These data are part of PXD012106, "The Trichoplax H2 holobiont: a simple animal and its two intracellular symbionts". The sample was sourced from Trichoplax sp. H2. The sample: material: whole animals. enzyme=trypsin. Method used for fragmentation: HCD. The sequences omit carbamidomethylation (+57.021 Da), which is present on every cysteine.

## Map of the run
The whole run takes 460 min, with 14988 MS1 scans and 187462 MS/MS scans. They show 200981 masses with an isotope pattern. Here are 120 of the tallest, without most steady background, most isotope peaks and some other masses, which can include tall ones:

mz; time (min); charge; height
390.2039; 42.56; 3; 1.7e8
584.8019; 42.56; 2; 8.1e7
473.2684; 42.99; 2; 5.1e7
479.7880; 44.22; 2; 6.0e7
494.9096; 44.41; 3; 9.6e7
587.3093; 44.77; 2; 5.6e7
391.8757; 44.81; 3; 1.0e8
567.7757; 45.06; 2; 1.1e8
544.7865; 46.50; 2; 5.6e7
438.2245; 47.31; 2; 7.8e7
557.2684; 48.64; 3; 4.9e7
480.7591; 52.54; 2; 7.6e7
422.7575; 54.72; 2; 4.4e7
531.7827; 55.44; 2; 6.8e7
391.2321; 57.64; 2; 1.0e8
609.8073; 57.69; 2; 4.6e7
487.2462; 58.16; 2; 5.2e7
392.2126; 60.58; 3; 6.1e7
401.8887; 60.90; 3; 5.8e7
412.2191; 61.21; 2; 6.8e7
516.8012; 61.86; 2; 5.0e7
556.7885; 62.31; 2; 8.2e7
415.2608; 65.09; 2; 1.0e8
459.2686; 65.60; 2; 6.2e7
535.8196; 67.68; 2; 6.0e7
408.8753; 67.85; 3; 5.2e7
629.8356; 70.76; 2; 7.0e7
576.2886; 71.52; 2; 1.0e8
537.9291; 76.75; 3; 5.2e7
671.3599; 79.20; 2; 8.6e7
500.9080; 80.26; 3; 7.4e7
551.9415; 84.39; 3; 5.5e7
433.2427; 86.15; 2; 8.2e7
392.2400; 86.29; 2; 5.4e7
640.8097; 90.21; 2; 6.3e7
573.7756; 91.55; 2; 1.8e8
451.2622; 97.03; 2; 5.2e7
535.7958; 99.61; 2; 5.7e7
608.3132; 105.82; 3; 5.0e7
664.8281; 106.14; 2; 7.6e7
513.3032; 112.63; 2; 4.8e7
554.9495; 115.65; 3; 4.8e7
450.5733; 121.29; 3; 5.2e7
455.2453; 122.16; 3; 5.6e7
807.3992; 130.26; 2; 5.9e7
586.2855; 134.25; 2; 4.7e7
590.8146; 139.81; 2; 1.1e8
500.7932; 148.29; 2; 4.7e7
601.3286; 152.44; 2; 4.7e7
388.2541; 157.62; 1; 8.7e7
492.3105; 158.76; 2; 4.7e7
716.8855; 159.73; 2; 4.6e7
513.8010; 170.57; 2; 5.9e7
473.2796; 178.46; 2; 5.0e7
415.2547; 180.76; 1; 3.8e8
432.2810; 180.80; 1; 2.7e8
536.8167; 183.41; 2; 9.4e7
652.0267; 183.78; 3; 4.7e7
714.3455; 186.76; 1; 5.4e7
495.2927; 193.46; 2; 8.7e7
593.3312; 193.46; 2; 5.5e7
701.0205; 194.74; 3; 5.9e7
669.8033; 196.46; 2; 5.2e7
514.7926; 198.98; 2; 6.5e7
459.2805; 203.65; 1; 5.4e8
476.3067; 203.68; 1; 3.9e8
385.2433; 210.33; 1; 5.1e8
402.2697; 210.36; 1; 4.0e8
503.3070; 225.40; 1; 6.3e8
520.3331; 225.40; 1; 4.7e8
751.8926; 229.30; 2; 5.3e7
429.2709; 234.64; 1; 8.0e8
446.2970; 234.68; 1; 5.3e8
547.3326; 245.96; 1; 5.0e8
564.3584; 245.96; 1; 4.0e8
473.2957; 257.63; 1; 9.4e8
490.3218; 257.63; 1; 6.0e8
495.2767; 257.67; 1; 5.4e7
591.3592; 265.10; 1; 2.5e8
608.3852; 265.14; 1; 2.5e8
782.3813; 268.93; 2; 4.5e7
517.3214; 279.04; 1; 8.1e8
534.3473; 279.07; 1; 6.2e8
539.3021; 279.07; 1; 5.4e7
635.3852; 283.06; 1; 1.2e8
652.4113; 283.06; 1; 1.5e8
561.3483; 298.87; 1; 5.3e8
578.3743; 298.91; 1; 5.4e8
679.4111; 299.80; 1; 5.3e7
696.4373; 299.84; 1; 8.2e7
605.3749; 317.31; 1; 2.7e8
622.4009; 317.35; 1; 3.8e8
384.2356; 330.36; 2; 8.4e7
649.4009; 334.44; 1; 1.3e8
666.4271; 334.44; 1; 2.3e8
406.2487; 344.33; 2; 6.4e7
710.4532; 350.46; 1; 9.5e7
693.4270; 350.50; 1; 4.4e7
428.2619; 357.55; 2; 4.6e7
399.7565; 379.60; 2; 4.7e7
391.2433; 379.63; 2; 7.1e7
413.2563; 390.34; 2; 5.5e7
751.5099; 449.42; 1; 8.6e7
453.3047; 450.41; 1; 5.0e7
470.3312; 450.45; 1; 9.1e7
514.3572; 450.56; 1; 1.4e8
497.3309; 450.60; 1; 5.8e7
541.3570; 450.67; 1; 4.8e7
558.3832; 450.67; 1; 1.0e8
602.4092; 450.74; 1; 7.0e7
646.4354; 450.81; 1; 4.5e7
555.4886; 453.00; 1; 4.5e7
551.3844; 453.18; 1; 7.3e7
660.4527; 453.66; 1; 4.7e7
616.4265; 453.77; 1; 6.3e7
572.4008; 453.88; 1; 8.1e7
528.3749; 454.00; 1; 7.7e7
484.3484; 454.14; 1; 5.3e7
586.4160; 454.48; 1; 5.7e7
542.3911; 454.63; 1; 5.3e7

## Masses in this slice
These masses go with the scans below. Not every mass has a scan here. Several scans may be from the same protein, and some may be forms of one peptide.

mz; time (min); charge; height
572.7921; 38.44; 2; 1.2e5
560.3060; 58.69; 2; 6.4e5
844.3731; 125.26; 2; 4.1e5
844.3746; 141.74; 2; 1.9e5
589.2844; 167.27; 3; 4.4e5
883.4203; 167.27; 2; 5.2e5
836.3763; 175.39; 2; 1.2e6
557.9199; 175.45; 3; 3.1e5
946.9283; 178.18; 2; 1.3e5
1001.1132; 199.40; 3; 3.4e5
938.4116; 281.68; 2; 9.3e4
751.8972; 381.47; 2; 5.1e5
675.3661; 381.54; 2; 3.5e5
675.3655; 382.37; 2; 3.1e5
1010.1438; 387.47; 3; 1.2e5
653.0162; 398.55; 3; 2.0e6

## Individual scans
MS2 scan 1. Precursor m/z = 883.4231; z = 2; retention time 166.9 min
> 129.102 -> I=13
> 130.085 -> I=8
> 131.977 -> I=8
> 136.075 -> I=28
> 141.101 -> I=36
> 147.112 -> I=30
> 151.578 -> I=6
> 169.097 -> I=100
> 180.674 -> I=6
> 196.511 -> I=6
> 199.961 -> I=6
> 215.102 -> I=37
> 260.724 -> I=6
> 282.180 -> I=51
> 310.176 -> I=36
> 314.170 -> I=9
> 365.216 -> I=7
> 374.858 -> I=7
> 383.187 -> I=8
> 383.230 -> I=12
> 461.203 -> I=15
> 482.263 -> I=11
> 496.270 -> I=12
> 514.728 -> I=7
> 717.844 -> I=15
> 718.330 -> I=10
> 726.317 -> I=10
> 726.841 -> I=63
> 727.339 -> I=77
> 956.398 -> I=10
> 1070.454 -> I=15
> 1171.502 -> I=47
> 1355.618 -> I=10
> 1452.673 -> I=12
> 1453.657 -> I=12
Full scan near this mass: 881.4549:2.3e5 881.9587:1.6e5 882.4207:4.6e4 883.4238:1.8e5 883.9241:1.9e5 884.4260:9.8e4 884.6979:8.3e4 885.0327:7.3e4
Fragment matches: 147.112 -> y1, 310.176 -> y2, 726.317 -> y6, 956.398 -> y8, 1070.454 -> y9, 1171.502 -> y10, 1355.618 -> y12, 1452.673 -> y13, 726.841 -> y13^2, 215.102 -> b2, 314.170 -> b3, 482.263 -> b5, 129.102 -> y1-H2O, 130.085 -> y1-NH3, 717.844 -> y13-H2O^2, 718.330 -> y13-NH3^2, 141.101 -> int PA-CO, 169.097 -> int PA, 282.180 -> int PAI, 383.230 -> int PAIT, 136.075 -> immonium Y, 727.339 -> y13^2+i
First choice: VDVPAITNTECNAAYK (99%)

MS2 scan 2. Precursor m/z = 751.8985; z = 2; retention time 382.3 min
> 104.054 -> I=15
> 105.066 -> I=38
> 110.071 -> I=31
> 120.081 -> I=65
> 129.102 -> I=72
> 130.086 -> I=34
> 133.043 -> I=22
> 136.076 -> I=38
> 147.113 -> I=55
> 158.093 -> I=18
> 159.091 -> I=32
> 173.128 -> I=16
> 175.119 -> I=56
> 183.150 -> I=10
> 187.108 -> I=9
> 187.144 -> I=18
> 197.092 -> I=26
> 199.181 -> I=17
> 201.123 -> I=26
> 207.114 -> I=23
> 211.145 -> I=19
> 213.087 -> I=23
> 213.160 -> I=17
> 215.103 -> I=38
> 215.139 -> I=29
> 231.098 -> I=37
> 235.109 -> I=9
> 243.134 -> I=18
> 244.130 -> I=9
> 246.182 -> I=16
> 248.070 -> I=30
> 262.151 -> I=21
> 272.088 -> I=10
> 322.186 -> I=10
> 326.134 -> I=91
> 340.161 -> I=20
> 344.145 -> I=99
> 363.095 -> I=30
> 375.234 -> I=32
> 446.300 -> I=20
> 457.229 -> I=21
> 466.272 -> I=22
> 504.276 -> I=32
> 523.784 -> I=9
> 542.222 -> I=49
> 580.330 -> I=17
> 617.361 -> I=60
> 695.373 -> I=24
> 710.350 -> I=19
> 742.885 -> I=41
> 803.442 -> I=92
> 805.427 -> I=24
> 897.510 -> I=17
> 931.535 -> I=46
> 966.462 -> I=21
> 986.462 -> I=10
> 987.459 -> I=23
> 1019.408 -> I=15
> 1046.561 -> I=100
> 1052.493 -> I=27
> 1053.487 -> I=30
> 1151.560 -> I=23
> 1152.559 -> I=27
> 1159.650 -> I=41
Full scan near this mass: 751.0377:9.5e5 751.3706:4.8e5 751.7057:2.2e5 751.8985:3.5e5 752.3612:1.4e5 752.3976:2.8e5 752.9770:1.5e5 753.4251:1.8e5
Fragment matches: 175.119 -> y1, 262.151 -> y2, 375.234 -> y3, 504.276 -> y4, 617.361 -> y5, 803.442 -> y6, 931.535 -> y7, 466.272 -> y7^2, 1046.561 -> y8, 523.784 -> y8^2, 1159.650 -> y9, 580.330 -> y9^2, 695.373 -> y11^2, 215.103 -> b2, 344.145 -> b3, 457.229 -> b4, 158.093 -> y1-NH3, 197.092 -> b2-H2O, 326.134 -> b3-H2O, 187.108 -> a2, 742.885 -> parent-H2O^2, 173.128 -> int IS-CO, 201.123 -> int IS, 213.087 -> int TE-H2O, 215.139 -> int EI-CO, 231.098 -> int TE, 243.134 -> int EI, 244.130 -> int DK, 159.091 -> immonium W
First choice: (+42.01)-ATEIDKWIEISR (99%)

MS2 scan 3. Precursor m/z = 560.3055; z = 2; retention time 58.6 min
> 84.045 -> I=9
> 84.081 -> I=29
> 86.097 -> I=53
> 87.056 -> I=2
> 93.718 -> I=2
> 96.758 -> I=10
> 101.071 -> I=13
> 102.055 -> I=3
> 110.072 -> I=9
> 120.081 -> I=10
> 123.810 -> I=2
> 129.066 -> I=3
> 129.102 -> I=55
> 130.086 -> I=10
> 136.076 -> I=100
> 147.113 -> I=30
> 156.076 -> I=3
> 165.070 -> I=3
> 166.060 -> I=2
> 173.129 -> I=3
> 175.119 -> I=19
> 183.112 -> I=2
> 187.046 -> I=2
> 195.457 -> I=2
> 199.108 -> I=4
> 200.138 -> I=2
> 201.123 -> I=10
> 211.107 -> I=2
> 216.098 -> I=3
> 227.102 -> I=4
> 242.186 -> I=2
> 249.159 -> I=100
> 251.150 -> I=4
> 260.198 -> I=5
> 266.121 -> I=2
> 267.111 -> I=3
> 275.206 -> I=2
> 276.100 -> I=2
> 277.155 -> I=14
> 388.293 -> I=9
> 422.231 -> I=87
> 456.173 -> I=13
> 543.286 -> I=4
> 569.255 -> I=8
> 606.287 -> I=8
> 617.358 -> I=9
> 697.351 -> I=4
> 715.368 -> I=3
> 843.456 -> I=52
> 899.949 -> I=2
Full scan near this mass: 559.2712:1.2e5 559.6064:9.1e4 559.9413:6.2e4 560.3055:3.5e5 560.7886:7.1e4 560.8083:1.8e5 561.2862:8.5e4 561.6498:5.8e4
Fragment matches: 147.113 -> y1, 275.206 -> y2, 388.293 -> y3, 617.358 -> y5, 843.456 -> y7, 422.231 -> y7^2, 277.155 -> b2, 129.102 -> y1-H2O, 130.086 -> y1-NH3, 249.159 -> a2, 199.108 -> int PE-CO, 227.102 -> int PE, 242.186 -> int LK, 456.173 -> int PEND, 569.255 -> int PENDL, 697.351 -> int PENDLK, 84.045 -> immonium E-H2O, 84.081 -> immonium K-NH3, 86.097 -> immonium L/I, 87.056 -> immonium N, 102.055 -> immonium E, 136.076 -> immonium Y
First choice: YLPENDLKK (95%)

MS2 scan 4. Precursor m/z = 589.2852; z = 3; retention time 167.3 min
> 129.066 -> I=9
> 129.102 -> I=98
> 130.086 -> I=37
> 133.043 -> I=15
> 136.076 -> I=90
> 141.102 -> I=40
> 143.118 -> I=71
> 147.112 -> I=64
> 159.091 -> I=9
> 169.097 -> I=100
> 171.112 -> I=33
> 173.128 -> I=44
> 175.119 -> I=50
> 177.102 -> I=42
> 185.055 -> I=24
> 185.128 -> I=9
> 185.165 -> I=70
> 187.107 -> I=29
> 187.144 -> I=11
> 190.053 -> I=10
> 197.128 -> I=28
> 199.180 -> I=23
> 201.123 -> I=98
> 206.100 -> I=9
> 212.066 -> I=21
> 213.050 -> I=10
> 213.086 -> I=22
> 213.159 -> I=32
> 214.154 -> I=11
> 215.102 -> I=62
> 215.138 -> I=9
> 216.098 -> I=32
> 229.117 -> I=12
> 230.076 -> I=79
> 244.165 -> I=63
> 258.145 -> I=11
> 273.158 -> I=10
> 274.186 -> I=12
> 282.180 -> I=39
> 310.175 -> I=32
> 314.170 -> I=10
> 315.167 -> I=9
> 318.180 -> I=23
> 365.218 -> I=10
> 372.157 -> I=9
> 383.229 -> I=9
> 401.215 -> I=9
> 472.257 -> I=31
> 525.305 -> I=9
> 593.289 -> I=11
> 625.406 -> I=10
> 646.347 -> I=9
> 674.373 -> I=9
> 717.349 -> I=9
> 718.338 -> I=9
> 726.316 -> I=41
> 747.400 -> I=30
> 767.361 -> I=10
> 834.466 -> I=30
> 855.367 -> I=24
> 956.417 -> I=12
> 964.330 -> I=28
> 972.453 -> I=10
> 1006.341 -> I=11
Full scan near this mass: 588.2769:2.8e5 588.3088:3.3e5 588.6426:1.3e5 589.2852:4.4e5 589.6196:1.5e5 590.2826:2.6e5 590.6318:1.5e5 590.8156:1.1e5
The same neutral mass as scan 1, in a different charge state and at about the same time. The peaks in common include scan 1's b2, b3, y1, y2, y6 and y8.
Fragment matches: 147.112 -> y1, 310.175 -> y2, 726.316 -> y6, 855.367 -> y7, 956.417 -> y8, 215.102 -> b2, 314.170 -> b3, 129.102 -> y1-H2O, 130.086 -> y1-NH3, 767.361 -> y14-H2O^2, 187.107 -> a2, 282.180 -> int PAI, 383.229 -> int PAIT, 133.043 -> immonium C(cam), 136.076 -> immonium Y
First choice: VDVPAITNTECNAAYK (90%)

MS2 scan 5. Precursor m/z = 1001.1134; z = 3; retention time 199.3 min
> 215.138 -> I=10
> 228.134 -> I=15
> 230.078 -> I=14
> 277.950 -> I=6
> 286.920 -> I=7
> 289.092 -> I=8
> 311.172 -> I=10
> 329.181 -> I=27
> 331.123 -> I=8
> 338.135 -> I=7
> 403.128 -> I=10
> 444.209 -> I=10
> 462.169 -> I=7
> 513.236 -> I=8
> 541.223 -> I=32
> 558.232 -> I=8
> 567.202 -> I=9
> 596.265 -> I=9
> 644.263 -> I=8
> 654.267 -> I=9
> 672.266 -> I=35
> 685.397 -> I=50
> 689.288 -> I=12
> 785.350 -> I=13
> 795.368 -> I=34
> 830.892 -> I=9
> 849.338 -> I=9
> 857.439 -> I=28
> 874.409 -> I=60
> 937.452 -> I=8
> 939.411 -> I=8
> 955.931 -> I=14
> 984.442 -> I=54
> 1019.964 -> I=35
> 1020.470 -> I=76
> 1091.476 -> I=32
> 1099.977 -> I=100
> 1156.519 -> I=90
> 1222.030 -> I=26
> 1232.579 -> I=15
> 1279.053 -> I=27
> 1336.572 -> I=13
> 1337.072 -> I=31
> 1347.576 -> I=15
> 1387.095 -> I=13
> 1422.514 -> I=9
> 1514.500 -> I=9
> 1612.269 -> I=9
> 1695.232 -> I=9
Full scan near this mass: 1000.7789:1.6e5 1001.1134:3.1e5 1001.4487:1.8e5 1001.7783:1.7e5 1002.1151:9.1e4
Fragment matches: 685.397 -> y7, 857.439 -> y9, 1232.579 -> y12, 1347.576 -> y13, 795.368 -> y16^2, 830.892 -> y17^2, 874.409 -> y18^2, 955.931 -> y19^2, 984.442 -> y20^2, 1019.964 -> y21^2, 1099.977 -> y22^2, 1156.519 -> y23^2, 1222.030 -> y24^2, 1279.053 -> y25^2, 1336.572 -> y26^2, 1387.095 -> y27^2, 228.134 -> b3, 329.181 -> b4, 444.209 -> b5, 689.288 -> b7, 1091.476 -> y22-NH3^2, 311.172 -> b4-H2O, 541.223 -> b6-NH3, 672.266 -> b7-NH3, 785.350 -> b8-NH3, 215.138 -> int IT, 230.078 -> int DN, 331.123 -> int TDN, 1020.470 -> y21^2+i, 1337.072 -> y26^2+i
First choice: GGITDNMLCAGYSAGGKDSCQGDSGGPLVR isolated at M+1 (99%)

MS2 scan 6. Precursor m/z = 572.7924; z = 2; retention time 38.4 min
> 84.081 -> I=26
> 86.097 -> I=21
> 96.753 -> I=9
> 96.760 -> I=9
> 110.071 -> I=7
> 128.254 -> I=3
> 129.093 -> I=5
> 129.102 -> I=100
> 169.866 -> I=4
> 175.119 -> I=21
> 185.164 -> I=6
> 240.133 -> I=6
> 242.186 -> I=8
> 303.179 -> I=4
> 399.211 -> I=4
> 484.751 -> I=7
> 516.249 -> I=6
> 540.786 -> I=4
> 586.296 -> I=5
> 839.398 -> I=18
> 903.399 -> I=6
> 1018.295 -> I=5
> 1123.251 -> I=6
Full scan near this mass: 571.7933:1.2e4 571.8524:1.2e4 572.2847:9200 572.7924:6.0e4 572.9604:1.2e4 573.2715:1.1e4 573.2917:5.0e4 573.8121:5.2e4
Fragment matches: -
First choice: unknown

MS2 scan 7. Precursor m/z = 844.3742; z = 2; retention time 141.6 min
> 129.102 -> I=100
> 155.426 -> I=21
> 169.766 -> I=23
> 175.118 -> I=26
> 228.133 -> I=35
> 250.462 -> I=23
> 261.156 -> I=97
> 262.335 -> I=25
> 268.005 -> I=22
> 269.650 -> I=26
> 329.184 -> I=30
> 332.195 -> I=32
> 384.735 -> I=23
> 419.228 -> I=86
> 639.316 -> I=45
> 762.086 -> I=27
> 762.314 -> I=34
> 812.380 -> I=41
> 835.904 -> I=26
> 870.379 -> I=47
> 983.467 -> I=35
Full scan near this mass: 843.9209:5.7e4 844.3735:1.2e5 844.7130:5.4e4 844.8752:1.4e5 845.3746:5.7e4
Fragment matches: 261.156 -> y3, 332.195 -> y4, 419.228 -> y5, 639.316 -> y7, 870.379 -> y9, 983.467 -> y10, 228.133 -> b3, 329.184 -> b4, 129.102 -> y1-H2O, 812.380 -> parent-CH4SO^2
First choice: GGITDNM(+15.99)LCAGYSAGGK (99%)

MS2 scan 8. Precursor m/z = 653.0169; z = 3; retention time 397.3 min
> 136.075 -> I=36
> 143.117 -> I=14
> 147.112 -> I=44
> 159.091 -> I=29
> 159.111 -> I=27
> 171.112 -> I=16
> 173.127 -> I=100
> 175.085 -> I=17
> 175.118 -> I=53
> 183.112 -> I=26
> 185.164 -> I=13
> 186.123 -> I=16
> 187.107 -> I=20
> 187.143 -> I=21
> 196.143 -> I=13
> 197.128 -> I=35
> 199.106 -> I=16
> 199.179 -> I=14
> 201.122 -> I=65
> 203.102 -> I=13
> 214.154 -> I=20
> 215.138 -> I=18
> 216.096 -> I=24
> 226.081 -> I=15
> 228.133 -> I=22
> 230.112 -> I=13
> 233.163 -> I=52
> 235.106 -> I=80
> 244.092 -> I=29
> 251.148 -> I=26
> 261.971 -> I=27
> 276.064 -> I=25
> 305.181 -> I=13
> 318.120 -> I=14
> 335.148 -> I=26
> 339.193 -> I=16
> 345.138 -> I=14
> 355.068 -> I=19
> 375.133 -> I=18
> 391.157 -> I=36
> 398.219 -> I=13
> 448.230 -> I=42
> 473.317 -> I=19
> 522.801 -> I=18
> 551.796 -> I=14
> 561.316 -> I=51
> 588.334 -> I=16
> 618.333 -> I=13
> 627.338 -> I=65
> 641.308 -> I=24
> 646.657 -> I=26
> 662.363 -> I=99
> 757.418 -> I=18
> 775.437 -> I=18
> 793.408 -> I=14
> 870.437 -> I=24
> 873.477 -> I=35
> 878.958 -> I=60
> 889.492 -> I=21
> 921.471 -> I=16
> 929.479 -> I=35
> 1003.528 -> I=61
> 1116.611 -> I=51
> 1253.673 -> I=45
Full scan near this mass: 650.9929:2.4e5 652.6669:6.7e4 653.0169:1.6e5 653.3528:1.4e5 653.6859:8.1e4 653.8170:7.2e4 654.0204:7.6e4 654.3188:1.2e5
Fragment matches: 175.118 -> y1, 335.148 -> y2, 448.230 -> y3, 561.316 -> y4, 662.363 -> y5, 775.437 -> y6, 889.492 -> y7, 1003.528 -> y8, 1116.611 -> y9, 1253.673 -> y10, 627.338 -> y10^2, 757.418 -> y12^2, 878.958 -> y14^2, 929.479 -> y15^2, 201.122 -> b2, 318.120 -> y2-NH3, 618.333 -> y10-H2O^2, 870.437 -> y14-NH3^2, 183.112 -> b2-H2O, 173.127 -> a2, 187.143 -> int LT-CO, 197.128 -> int LT-H2O, 215.138 -> int LT, 216.096 -> int TN, 226.081 -> int NE-H2O, 228.133 -> int LN, 244.092 -> int NE, 251.148 -> int IH, 345.138 -> int TNE, 391.157 -> int NEF, 398.219 -> int FIH
First choice: VTNEFIHLNNLTLICR (99%)

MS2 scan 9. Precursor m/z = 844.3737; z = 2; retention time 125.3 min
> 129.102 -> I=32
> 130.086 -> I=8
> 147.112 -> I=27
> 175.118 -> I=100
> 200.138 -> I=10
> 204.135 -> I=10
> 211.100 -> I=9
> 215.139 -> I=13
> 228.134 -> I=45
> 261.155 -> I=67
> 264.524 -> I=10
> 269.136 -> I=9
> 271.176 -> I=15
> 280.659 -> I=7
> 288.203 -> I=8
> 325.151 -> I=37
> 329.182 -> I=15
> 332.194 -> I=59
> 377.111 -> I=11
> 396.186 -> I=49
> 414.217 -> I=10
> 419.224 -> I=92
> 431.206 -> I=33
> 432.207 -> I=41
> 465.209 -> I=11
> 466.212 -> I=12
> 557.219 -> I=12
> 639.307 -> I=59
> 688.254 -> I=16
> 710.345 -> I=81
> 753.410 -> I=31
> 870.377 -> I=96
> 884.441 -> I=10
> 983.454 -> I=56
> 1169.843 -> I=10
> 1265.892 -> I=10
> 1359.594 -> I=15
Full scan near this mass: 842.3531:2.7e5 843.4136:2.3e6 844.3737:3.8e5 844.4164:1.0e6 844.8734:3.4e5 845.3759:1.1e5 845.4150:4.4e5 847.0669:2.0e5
Same precursor as scan 7, but 16 min earlier. The peaks in common include that scan's b3, b4, y3, y4, y5, y7, y9 and y10.
Fragment matches: 147.112 -> y1, 204.135 -> y2, 261.155 -> y3, 332.194 -> y4, 419.224 -> y5, 639.307 -> y7, 710.345 -> y8, 870.377 -> y9, 983.454 -> y10, 228.134 -> b3, 329.182 -> b4, 129.102 -> y1-H2O, 130.086 -> y1-NH3, 688.254 -> b7-NH3, 200.138 -> a3, 215.139 -> int IT, 377.111 -> int DNM(+15.99)
First choice: GGITDNM(+15.99)LCAGYSAGGK (99%)

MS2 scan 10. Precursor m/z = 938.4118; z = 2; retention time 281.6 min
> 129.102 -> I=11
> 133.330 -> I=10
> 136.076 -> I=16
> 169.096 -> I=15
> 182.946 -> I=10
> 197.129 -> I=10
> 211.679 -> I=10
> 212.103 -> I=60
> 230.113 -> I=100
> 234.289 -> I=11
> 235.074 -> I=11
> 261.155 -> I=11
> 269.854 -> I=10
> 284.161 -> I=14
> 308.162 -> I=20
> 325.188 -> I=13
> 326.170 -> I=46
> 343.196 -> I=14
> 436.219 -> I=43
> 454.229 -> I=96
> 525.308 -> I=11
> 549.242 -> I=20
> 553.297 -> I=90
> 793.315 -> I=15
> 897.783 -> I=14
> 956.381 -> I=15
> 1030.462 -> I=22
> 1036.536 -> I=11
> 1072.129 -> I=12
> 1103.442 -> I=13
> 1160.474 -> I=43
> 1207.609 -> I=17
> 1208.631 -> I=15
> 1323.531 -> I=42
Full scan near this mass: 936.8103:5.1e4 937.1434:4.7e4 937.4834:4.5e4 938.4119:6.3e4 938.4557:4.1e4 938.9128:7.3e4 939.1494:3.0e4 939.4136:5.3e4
Fragment matches: 261.155 -> y2, 549.242 -> y4, 793.315 -> y6, 956.381 -> y7, 1103.442 -> y8, 1160.474 -> y9, 1323.531 -> y10, 326.170 -> b3, 454.229 -> b4, 553.297 -> b5, 129.102 -> y1-H2O, 308.162 -> b3-H2O, 436.219 -> b4-H2O, 197.129 -> a2, 212.103 -> int TQ-H2O, 230.113 -> int TQ, 325.188 -> int ITQ-H2O, 343.196 -> int ITQ, 136.076 -> immonium Y
First choice: (-17.03)-QITQVYGFYDECQNK (99%)

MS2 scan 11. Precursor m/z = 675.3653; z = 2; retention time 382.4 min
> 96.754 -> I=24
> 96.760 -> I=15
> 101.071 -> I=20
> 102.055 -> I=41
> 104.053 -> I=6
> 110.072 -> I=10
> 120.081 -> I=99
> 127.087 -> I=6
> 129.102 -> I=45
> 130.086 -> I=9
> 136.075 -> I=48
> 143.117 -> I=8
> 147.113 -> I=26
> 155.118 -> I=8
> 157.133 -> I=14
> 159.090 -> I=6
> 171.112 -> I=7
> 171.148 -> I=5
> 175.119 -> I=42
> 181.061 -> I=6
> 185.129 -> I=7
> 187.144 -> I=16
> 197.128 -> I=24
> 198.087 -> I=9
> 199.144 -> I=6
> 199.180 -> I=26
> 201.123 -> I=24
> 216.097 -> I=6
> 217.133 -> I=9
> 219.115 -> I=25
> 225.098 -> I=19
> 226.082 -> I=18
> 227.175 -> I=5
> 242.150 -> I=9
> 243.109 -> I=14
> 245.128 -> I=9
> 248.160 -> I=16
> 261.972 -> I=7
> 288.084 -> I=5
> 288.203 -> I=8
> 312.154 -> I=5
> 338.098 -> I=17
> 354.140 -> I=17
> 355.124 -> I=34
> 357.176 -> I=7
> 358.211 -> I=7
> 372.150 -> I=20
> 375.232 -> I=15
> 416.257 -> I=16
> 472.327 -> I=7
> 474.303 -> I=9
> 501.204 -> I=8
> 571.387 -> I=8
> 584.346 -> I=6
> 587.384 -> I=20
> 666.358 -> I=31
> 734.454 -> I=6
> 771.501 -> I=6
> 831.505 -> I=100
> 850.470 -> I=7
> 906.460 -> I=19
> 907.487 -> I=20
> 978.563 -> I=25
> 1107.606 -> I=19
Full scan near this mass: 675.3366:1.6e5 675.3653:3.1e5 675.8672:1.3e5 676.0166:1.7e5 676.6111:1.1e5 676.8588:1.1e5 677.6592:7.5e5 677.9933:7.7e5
Fragment matches: 175.119 -> y1, 288.203 -> y2, 375.232 -> y3, 474.303 -> y4, 587.384 -> y5, 734.454 -> y6, 831.505 -> y7, 416.257 -> y7^2, 978.563 -> y8, 1107.606 -> y9, 243.109 -> b2, 372.150 -> b3, 358.211 -> y3-NH3, 225.098 -> b2-H2O, 226.082 -> b2-NH3, 354.140 -> b3-H2O, 355.124 -> b3-NH3, 501.204 -> b4-H2O, 101.071 -> a1, 666.358 -> parent-H2O^2, 201.123 -> int SL, 217.133 -> int FP-CO, 245.128 -> int FP, 102.055 -> immonium E, 120.081 -> immonium F
First choice: QNEFPFIVSLR (99%)

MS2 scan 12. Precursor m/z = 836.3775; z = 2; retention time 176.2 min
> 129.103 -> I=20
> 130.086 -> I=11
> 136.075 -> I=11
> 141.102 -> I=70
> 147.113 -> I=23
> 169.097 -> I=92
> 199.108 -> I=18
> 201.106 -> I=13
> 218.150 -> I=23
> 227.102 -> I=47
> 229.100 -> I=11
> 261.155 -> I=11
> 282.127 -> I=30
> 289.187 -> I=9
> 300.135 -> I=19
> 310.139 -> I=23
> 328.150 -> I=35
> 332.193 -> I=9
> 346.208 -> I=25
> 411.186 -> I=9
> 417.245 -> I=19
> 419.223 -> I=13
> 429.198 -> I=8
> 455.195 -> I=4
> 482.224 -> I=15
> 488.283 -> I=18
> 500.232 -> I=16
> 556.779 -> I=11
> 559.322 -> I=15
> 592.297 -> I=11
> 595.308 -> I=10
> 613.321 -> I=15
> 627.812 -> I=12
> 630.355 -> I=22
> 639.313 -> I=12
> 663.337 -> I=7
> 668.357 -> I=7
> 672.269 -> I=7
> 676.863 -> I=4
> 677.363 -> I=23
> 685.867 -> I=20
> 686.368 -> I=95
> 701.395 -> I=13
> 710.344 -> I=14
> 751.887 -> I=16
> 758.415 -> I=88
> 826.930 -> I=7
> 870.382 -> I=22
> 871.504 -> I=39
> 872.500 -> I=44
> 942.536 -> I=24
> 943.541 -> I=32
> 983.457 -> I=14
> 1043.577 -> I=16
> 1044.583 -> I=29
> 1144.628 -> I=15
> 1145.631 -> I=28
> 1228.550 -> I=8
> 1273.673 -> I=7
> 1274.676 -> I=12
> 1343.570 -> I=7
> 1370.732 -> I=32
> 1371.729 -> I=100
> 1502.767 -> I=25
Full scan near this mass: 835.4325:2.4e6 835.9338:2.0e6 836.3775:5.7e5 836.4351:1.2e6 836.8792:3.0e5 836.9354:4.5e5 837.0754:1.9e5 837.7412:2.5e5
Against scan 9, the neutral mass is about 15.99 Da lighter. The peaks in common include scan 9's y1, y3, y4, y5, y7, y8, y9 and y10.
Fragment matches: 147.113 -> y1, 261.155 -> y3, 332.193 -> y4, 419.223 -> y5, 639.313 -> y7, 710.344 -> y8, 870.382 -> y9, 983.457 -> y10, 1228.550 -> y12, 1343.570 -> y13, 129.103 -> y1-H2O, 130.086 -> y1-NH3, 672.269 -> b7-NH3, 136.075 -> immonium Y
First choice: GGITDNMLCAGYSAGGK (90%)
Further peaks fit a co-eluting peptide: APMPETTALGAAAAAGAAK/2 at m/z 835.43, with 169.097 -> b2, 218.150 -> y2, 289.187 -> y3, 300.135 -> b3, 346.208 -> y4, 417.245 -> y5, 488.283 -> y6, 559.322 -> y7, 630.355 -> y8, 701.395 -> y9, 758.415 -> y10, 871.504 -> y11, 942.536 -> y12, 1043.577 -> y13, 1144.628 -> y14, 1273.673 -> y15, 1370.732 -> y16

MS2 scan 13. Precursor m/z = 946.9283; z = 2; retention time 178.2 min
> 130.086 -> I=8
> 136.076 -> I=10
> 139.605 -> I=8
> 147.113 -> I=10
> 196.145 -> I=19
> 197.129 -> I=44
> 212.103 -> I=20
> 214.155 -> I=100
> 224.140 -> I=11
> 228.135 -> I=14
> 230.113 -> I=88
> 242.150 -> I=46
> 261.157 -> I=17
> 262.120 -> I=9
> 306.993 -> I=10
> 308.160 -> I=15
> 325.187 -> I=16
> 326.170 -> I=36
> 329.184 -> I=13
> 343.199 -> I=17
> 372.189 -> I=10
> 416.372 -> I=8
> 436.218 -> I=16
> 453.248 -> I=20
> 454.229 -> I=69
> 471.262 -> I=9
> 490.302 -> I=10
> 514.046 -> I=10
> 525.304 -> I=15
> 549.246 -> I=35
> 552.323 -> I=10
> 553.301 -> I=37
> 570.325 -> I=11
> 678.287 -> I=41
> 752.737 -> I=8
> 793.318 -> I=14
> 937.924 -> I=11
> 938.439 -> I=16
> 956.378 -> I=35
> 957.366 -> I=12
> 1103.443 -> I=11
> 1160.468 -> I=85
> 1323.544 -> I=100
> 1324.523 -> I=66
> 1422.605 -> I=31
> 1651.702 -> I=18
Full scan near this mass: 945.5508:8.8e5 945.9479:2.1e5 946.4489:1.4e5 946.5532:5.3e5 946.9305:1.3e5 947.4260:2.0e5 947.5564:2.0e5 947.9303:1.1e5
Relative to scan 10, this peptide measures about 17.03 Da heavier. The peaks in common include scan 10's y2, y4, y6, y7, y8, y9 and y10. Shifted by that mass: that scan's b3 to 343.199, b4 to 471.262, b5 to 570.325.
Fragment matches: 147.113 -> y1, 261.157 -> y2, 549.246 -> y4, 678.287 -> y5, 793.318 -> y6, 956.378 -> y7, 1103.443 -> y8, 1160.468 -> y9, 1323.544 -> y10, 1422.605 -> y11, 1651.702 -> y13, 242.150 -> b2, 343.199 -> b3, 471.262 -> b4, 570.325 -> b5, 130.086 -> y1-NH3, 372.189 -> y3-NH3, 224.140 -> b2-H2O, 325.187 -> b3-H2O, 326.170 -> b3-NH3, 453.248 -> b4-H2O, 454.229 -> b4-NH3, 553.301 -> b5-NH3, 214.155 -> a2, 937.924 -> parent-H2O^2, 212.103 -> int TQ-H2O, 228.135 -> int QV, 230.113 -> int TQ, 329.184 -> int TQV, 136.076 -> immonium Y
First choice: QITQVYGFYDECQNK (99%)

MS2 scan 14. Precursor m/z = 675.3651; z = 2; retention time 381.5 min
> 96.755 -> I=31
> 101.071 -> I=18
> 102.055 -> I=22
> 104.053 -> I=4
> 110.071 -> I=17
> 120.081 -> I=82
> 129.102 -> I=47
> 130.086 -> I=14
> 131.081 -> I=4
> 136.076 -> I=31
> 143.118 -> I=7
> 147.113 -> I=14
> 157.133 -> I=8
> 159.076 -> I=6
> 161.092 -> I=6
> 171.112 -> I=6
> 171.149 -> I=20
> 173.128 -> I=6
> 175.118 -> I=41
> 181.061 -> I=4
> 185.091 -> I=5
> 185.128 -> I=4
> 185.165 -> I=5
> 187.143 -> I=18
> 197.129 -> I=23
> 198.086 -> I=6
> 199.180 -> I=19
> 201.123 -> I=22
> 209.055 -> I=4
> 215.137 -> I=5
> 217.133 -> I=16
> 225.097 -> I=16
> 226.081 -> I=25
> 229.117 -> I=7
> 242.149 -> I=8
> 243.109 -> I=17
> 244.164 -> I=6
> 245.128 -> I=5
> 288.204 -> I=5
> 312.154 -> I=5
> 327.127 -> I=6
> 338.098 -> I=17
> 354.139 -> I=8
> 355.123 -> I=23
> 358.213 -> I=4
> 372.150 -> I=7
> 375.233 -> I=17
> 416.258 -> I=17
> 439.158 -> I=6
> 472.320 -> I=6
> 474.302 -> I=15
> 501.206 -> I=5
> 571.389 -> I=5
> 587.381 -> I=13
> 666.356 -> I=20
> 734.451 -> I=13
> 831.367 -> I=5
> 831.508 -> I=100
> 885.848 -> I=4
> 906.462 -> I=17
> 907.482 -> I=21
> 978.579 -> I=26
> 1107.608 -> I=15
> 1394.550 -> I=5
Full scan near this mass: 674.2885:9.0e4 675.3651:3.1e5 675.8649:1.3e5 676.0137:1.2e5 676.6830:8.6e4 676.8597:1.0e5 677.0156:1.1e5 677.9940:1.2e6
Same precursor as scan 11. Shared peaks include that scan's y3, y4, y5, y6, y7, y7^2, y8 and y9.
Fragment matches: 175.118 -> y1, 288.204 -> y2, 375.233 -> y3, 474.302 -> y4, 587.381 -> y5, 734.451 -> y6, 831.508 -> y7, 416.258 -> y7^2, 978.579 -> y8, 1107.608 -> y9, 243.109 -> b2, 372.150 -> b3, 358.213 -> y3-NH3, 225.097 -> b2-H2O, 226.081 -> b2-NH3, 354.139 -> b3-H2O, 355.123 -> b3-NH3, 501.206 -> b4-H2O, 101.071 -> a1, 666.356 -> parent-H2O^2, 173.128 -> int SL-CO, 201.123 -> int SL, 217.133 -> int FP-CO, 245.128 -> int FP, 102.055 -> immonium E, 120.081 -> immonium F
First choice: QNEFPFIVSLR (99%)

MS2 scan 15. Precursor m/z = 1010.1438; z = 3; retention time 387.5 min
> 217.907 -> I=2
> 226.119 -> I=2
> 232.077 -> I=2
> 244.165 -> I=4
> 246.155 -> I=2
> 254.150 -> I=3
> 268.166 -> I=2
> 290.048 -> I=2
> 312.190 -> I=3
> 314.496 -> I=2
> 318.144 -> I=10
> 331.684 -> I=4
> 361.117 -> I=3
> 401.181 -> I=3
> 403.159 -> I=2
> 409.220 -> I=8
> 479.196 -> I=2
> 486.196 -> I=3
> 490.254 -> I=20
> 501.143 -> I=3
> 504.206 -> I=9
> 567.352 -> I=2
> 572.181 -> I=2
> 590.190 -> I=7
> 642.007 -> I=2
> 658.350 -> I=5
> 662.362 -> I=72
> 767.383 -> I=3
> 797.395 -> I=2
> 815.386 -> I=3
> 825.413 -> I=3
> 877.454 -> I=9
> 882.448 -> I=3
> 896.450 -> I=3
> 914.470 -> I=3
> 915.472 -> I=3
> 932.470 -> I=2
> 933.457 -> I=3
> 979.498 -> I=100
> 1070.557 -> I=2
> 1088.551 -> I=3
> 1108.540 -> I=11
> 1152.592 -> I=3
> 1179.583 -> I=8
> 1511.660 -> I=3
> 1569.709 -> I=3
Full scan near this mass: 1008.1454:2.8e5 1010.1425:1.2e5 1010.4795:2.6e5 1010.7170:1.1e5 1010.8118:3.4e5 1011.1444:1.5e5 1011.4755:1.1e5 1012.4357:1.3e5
Fragment matches: 246.155 -> y2, 409.220 -> y3, 662.362 -> y6, 331.684 -> y6^2, 825.413 -> y7, 882.448 -> y8, 979.498 -> y9, 490.254 -> y9^2, 1108.540 -> y10, 1179.583 -> y11, 1511.660 -> y14, 932.470 -> b9, 1088.551 -> b11, 403.159 -> b4-H2O, 504.206 -> b5-H2O, 815.386 -> b8-H2O, 914.470 -> b9-H2O, 1070.557 -> b11-H2O, 254.150 -> int PGV, 312.190 -> int PTL, 318.144 -> int PGY, 361.117 -> int CAE, 567.352 -> int PTLVGV
First choice: FDGTTPTLVGVVSWGN(+0.98)GCAEPGYPGVYAR (90%)

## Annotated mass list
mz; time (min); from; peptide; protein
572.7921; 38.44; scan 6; unassigned; -
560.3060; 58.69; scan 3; YLPENDLKK; Serine/threonine-protein phosphatase (B3S627)
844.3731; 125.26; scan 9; GGITDNM(+15.99)LCAGYSAGGK; Peptidase S1 domain-containing protein (B3S1L4)
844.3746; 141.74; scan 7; GGITDNM(+15.99)LCAGYSAGGK; Peptidase S1 domain-containing protein (B3S1L4)
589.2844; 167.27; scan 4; VDVPAITNTECNAAYK; Peptidase S1 domain-containing protein (B3S1L4)
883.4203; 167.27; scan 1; VDVPAITNTECNAAYK; Peptidase S1 domain-containing protein (B3S1L4)
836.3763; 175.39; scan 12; GGITDNMLCAGYSAGGK; Peptidase S1 domain-containing protein (B3S1L4)
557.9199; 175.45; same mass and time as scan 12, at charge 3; GGITDNMLCAGYSAGGK; Peptidase S1 domain-containing protein (B3S1L4)
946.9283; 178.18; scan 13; QITQVYGFYDECQNK; Serine/threonine-protein phosphatase (B3S627)
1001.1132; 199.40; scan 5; GGITDNMLCAGYSAGGKDSCQGDSGGPLVR isolated at M+1; Peptidase S1 domain-containing protein (B3S1L4)
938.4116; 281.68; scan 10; (-17.03)-QITQVYGFYDECQNK; Serine/threonine-protein phosphatase (B3S627)
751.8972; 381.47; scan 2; (+42.01)-ATEIDKWIEISR; Serine/threonine-protein phosphatase (B3S627)
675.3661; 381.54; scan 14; QNEFPFIVSLR; Peptidase S1 domain-containing protein (B3S1L4)
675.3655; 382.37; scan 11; QNEFPFIVSLR; Peptidase S1 domain-containing protein (B3S1L4)
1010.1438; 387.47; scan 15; FDGTTPTLVGVVSWGN(+0.98)GCAEPGYPGVYAR; Peptidase S1 domain-containing protein (B3S1L4)
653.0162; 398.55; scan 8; VTNEFIHLNNLTLICR; Serine/threonine-protein phosphatase (B3S627)

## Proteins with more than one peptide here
- Scans 1, 4, 5, 7, 9, 11, 12, 14 and 15: 5 peptides of Peptidase S1 domain-containing protein (TRIADDRAFT_37971, B3S1L4, Trichoplax adhaerens). These scans cover residues 52-62 and 191-265 of its 276 residues.
- Scans 2, 3, 8, 10 and 13: 4 peptides of Serine/threonine-protein phosphatase (TRIADDRAFT_38140, B3S627, Trichoplax adhaerens). These scans cover residues 2-13, 17-25, 117-131 and 225-240 of its 310 residues.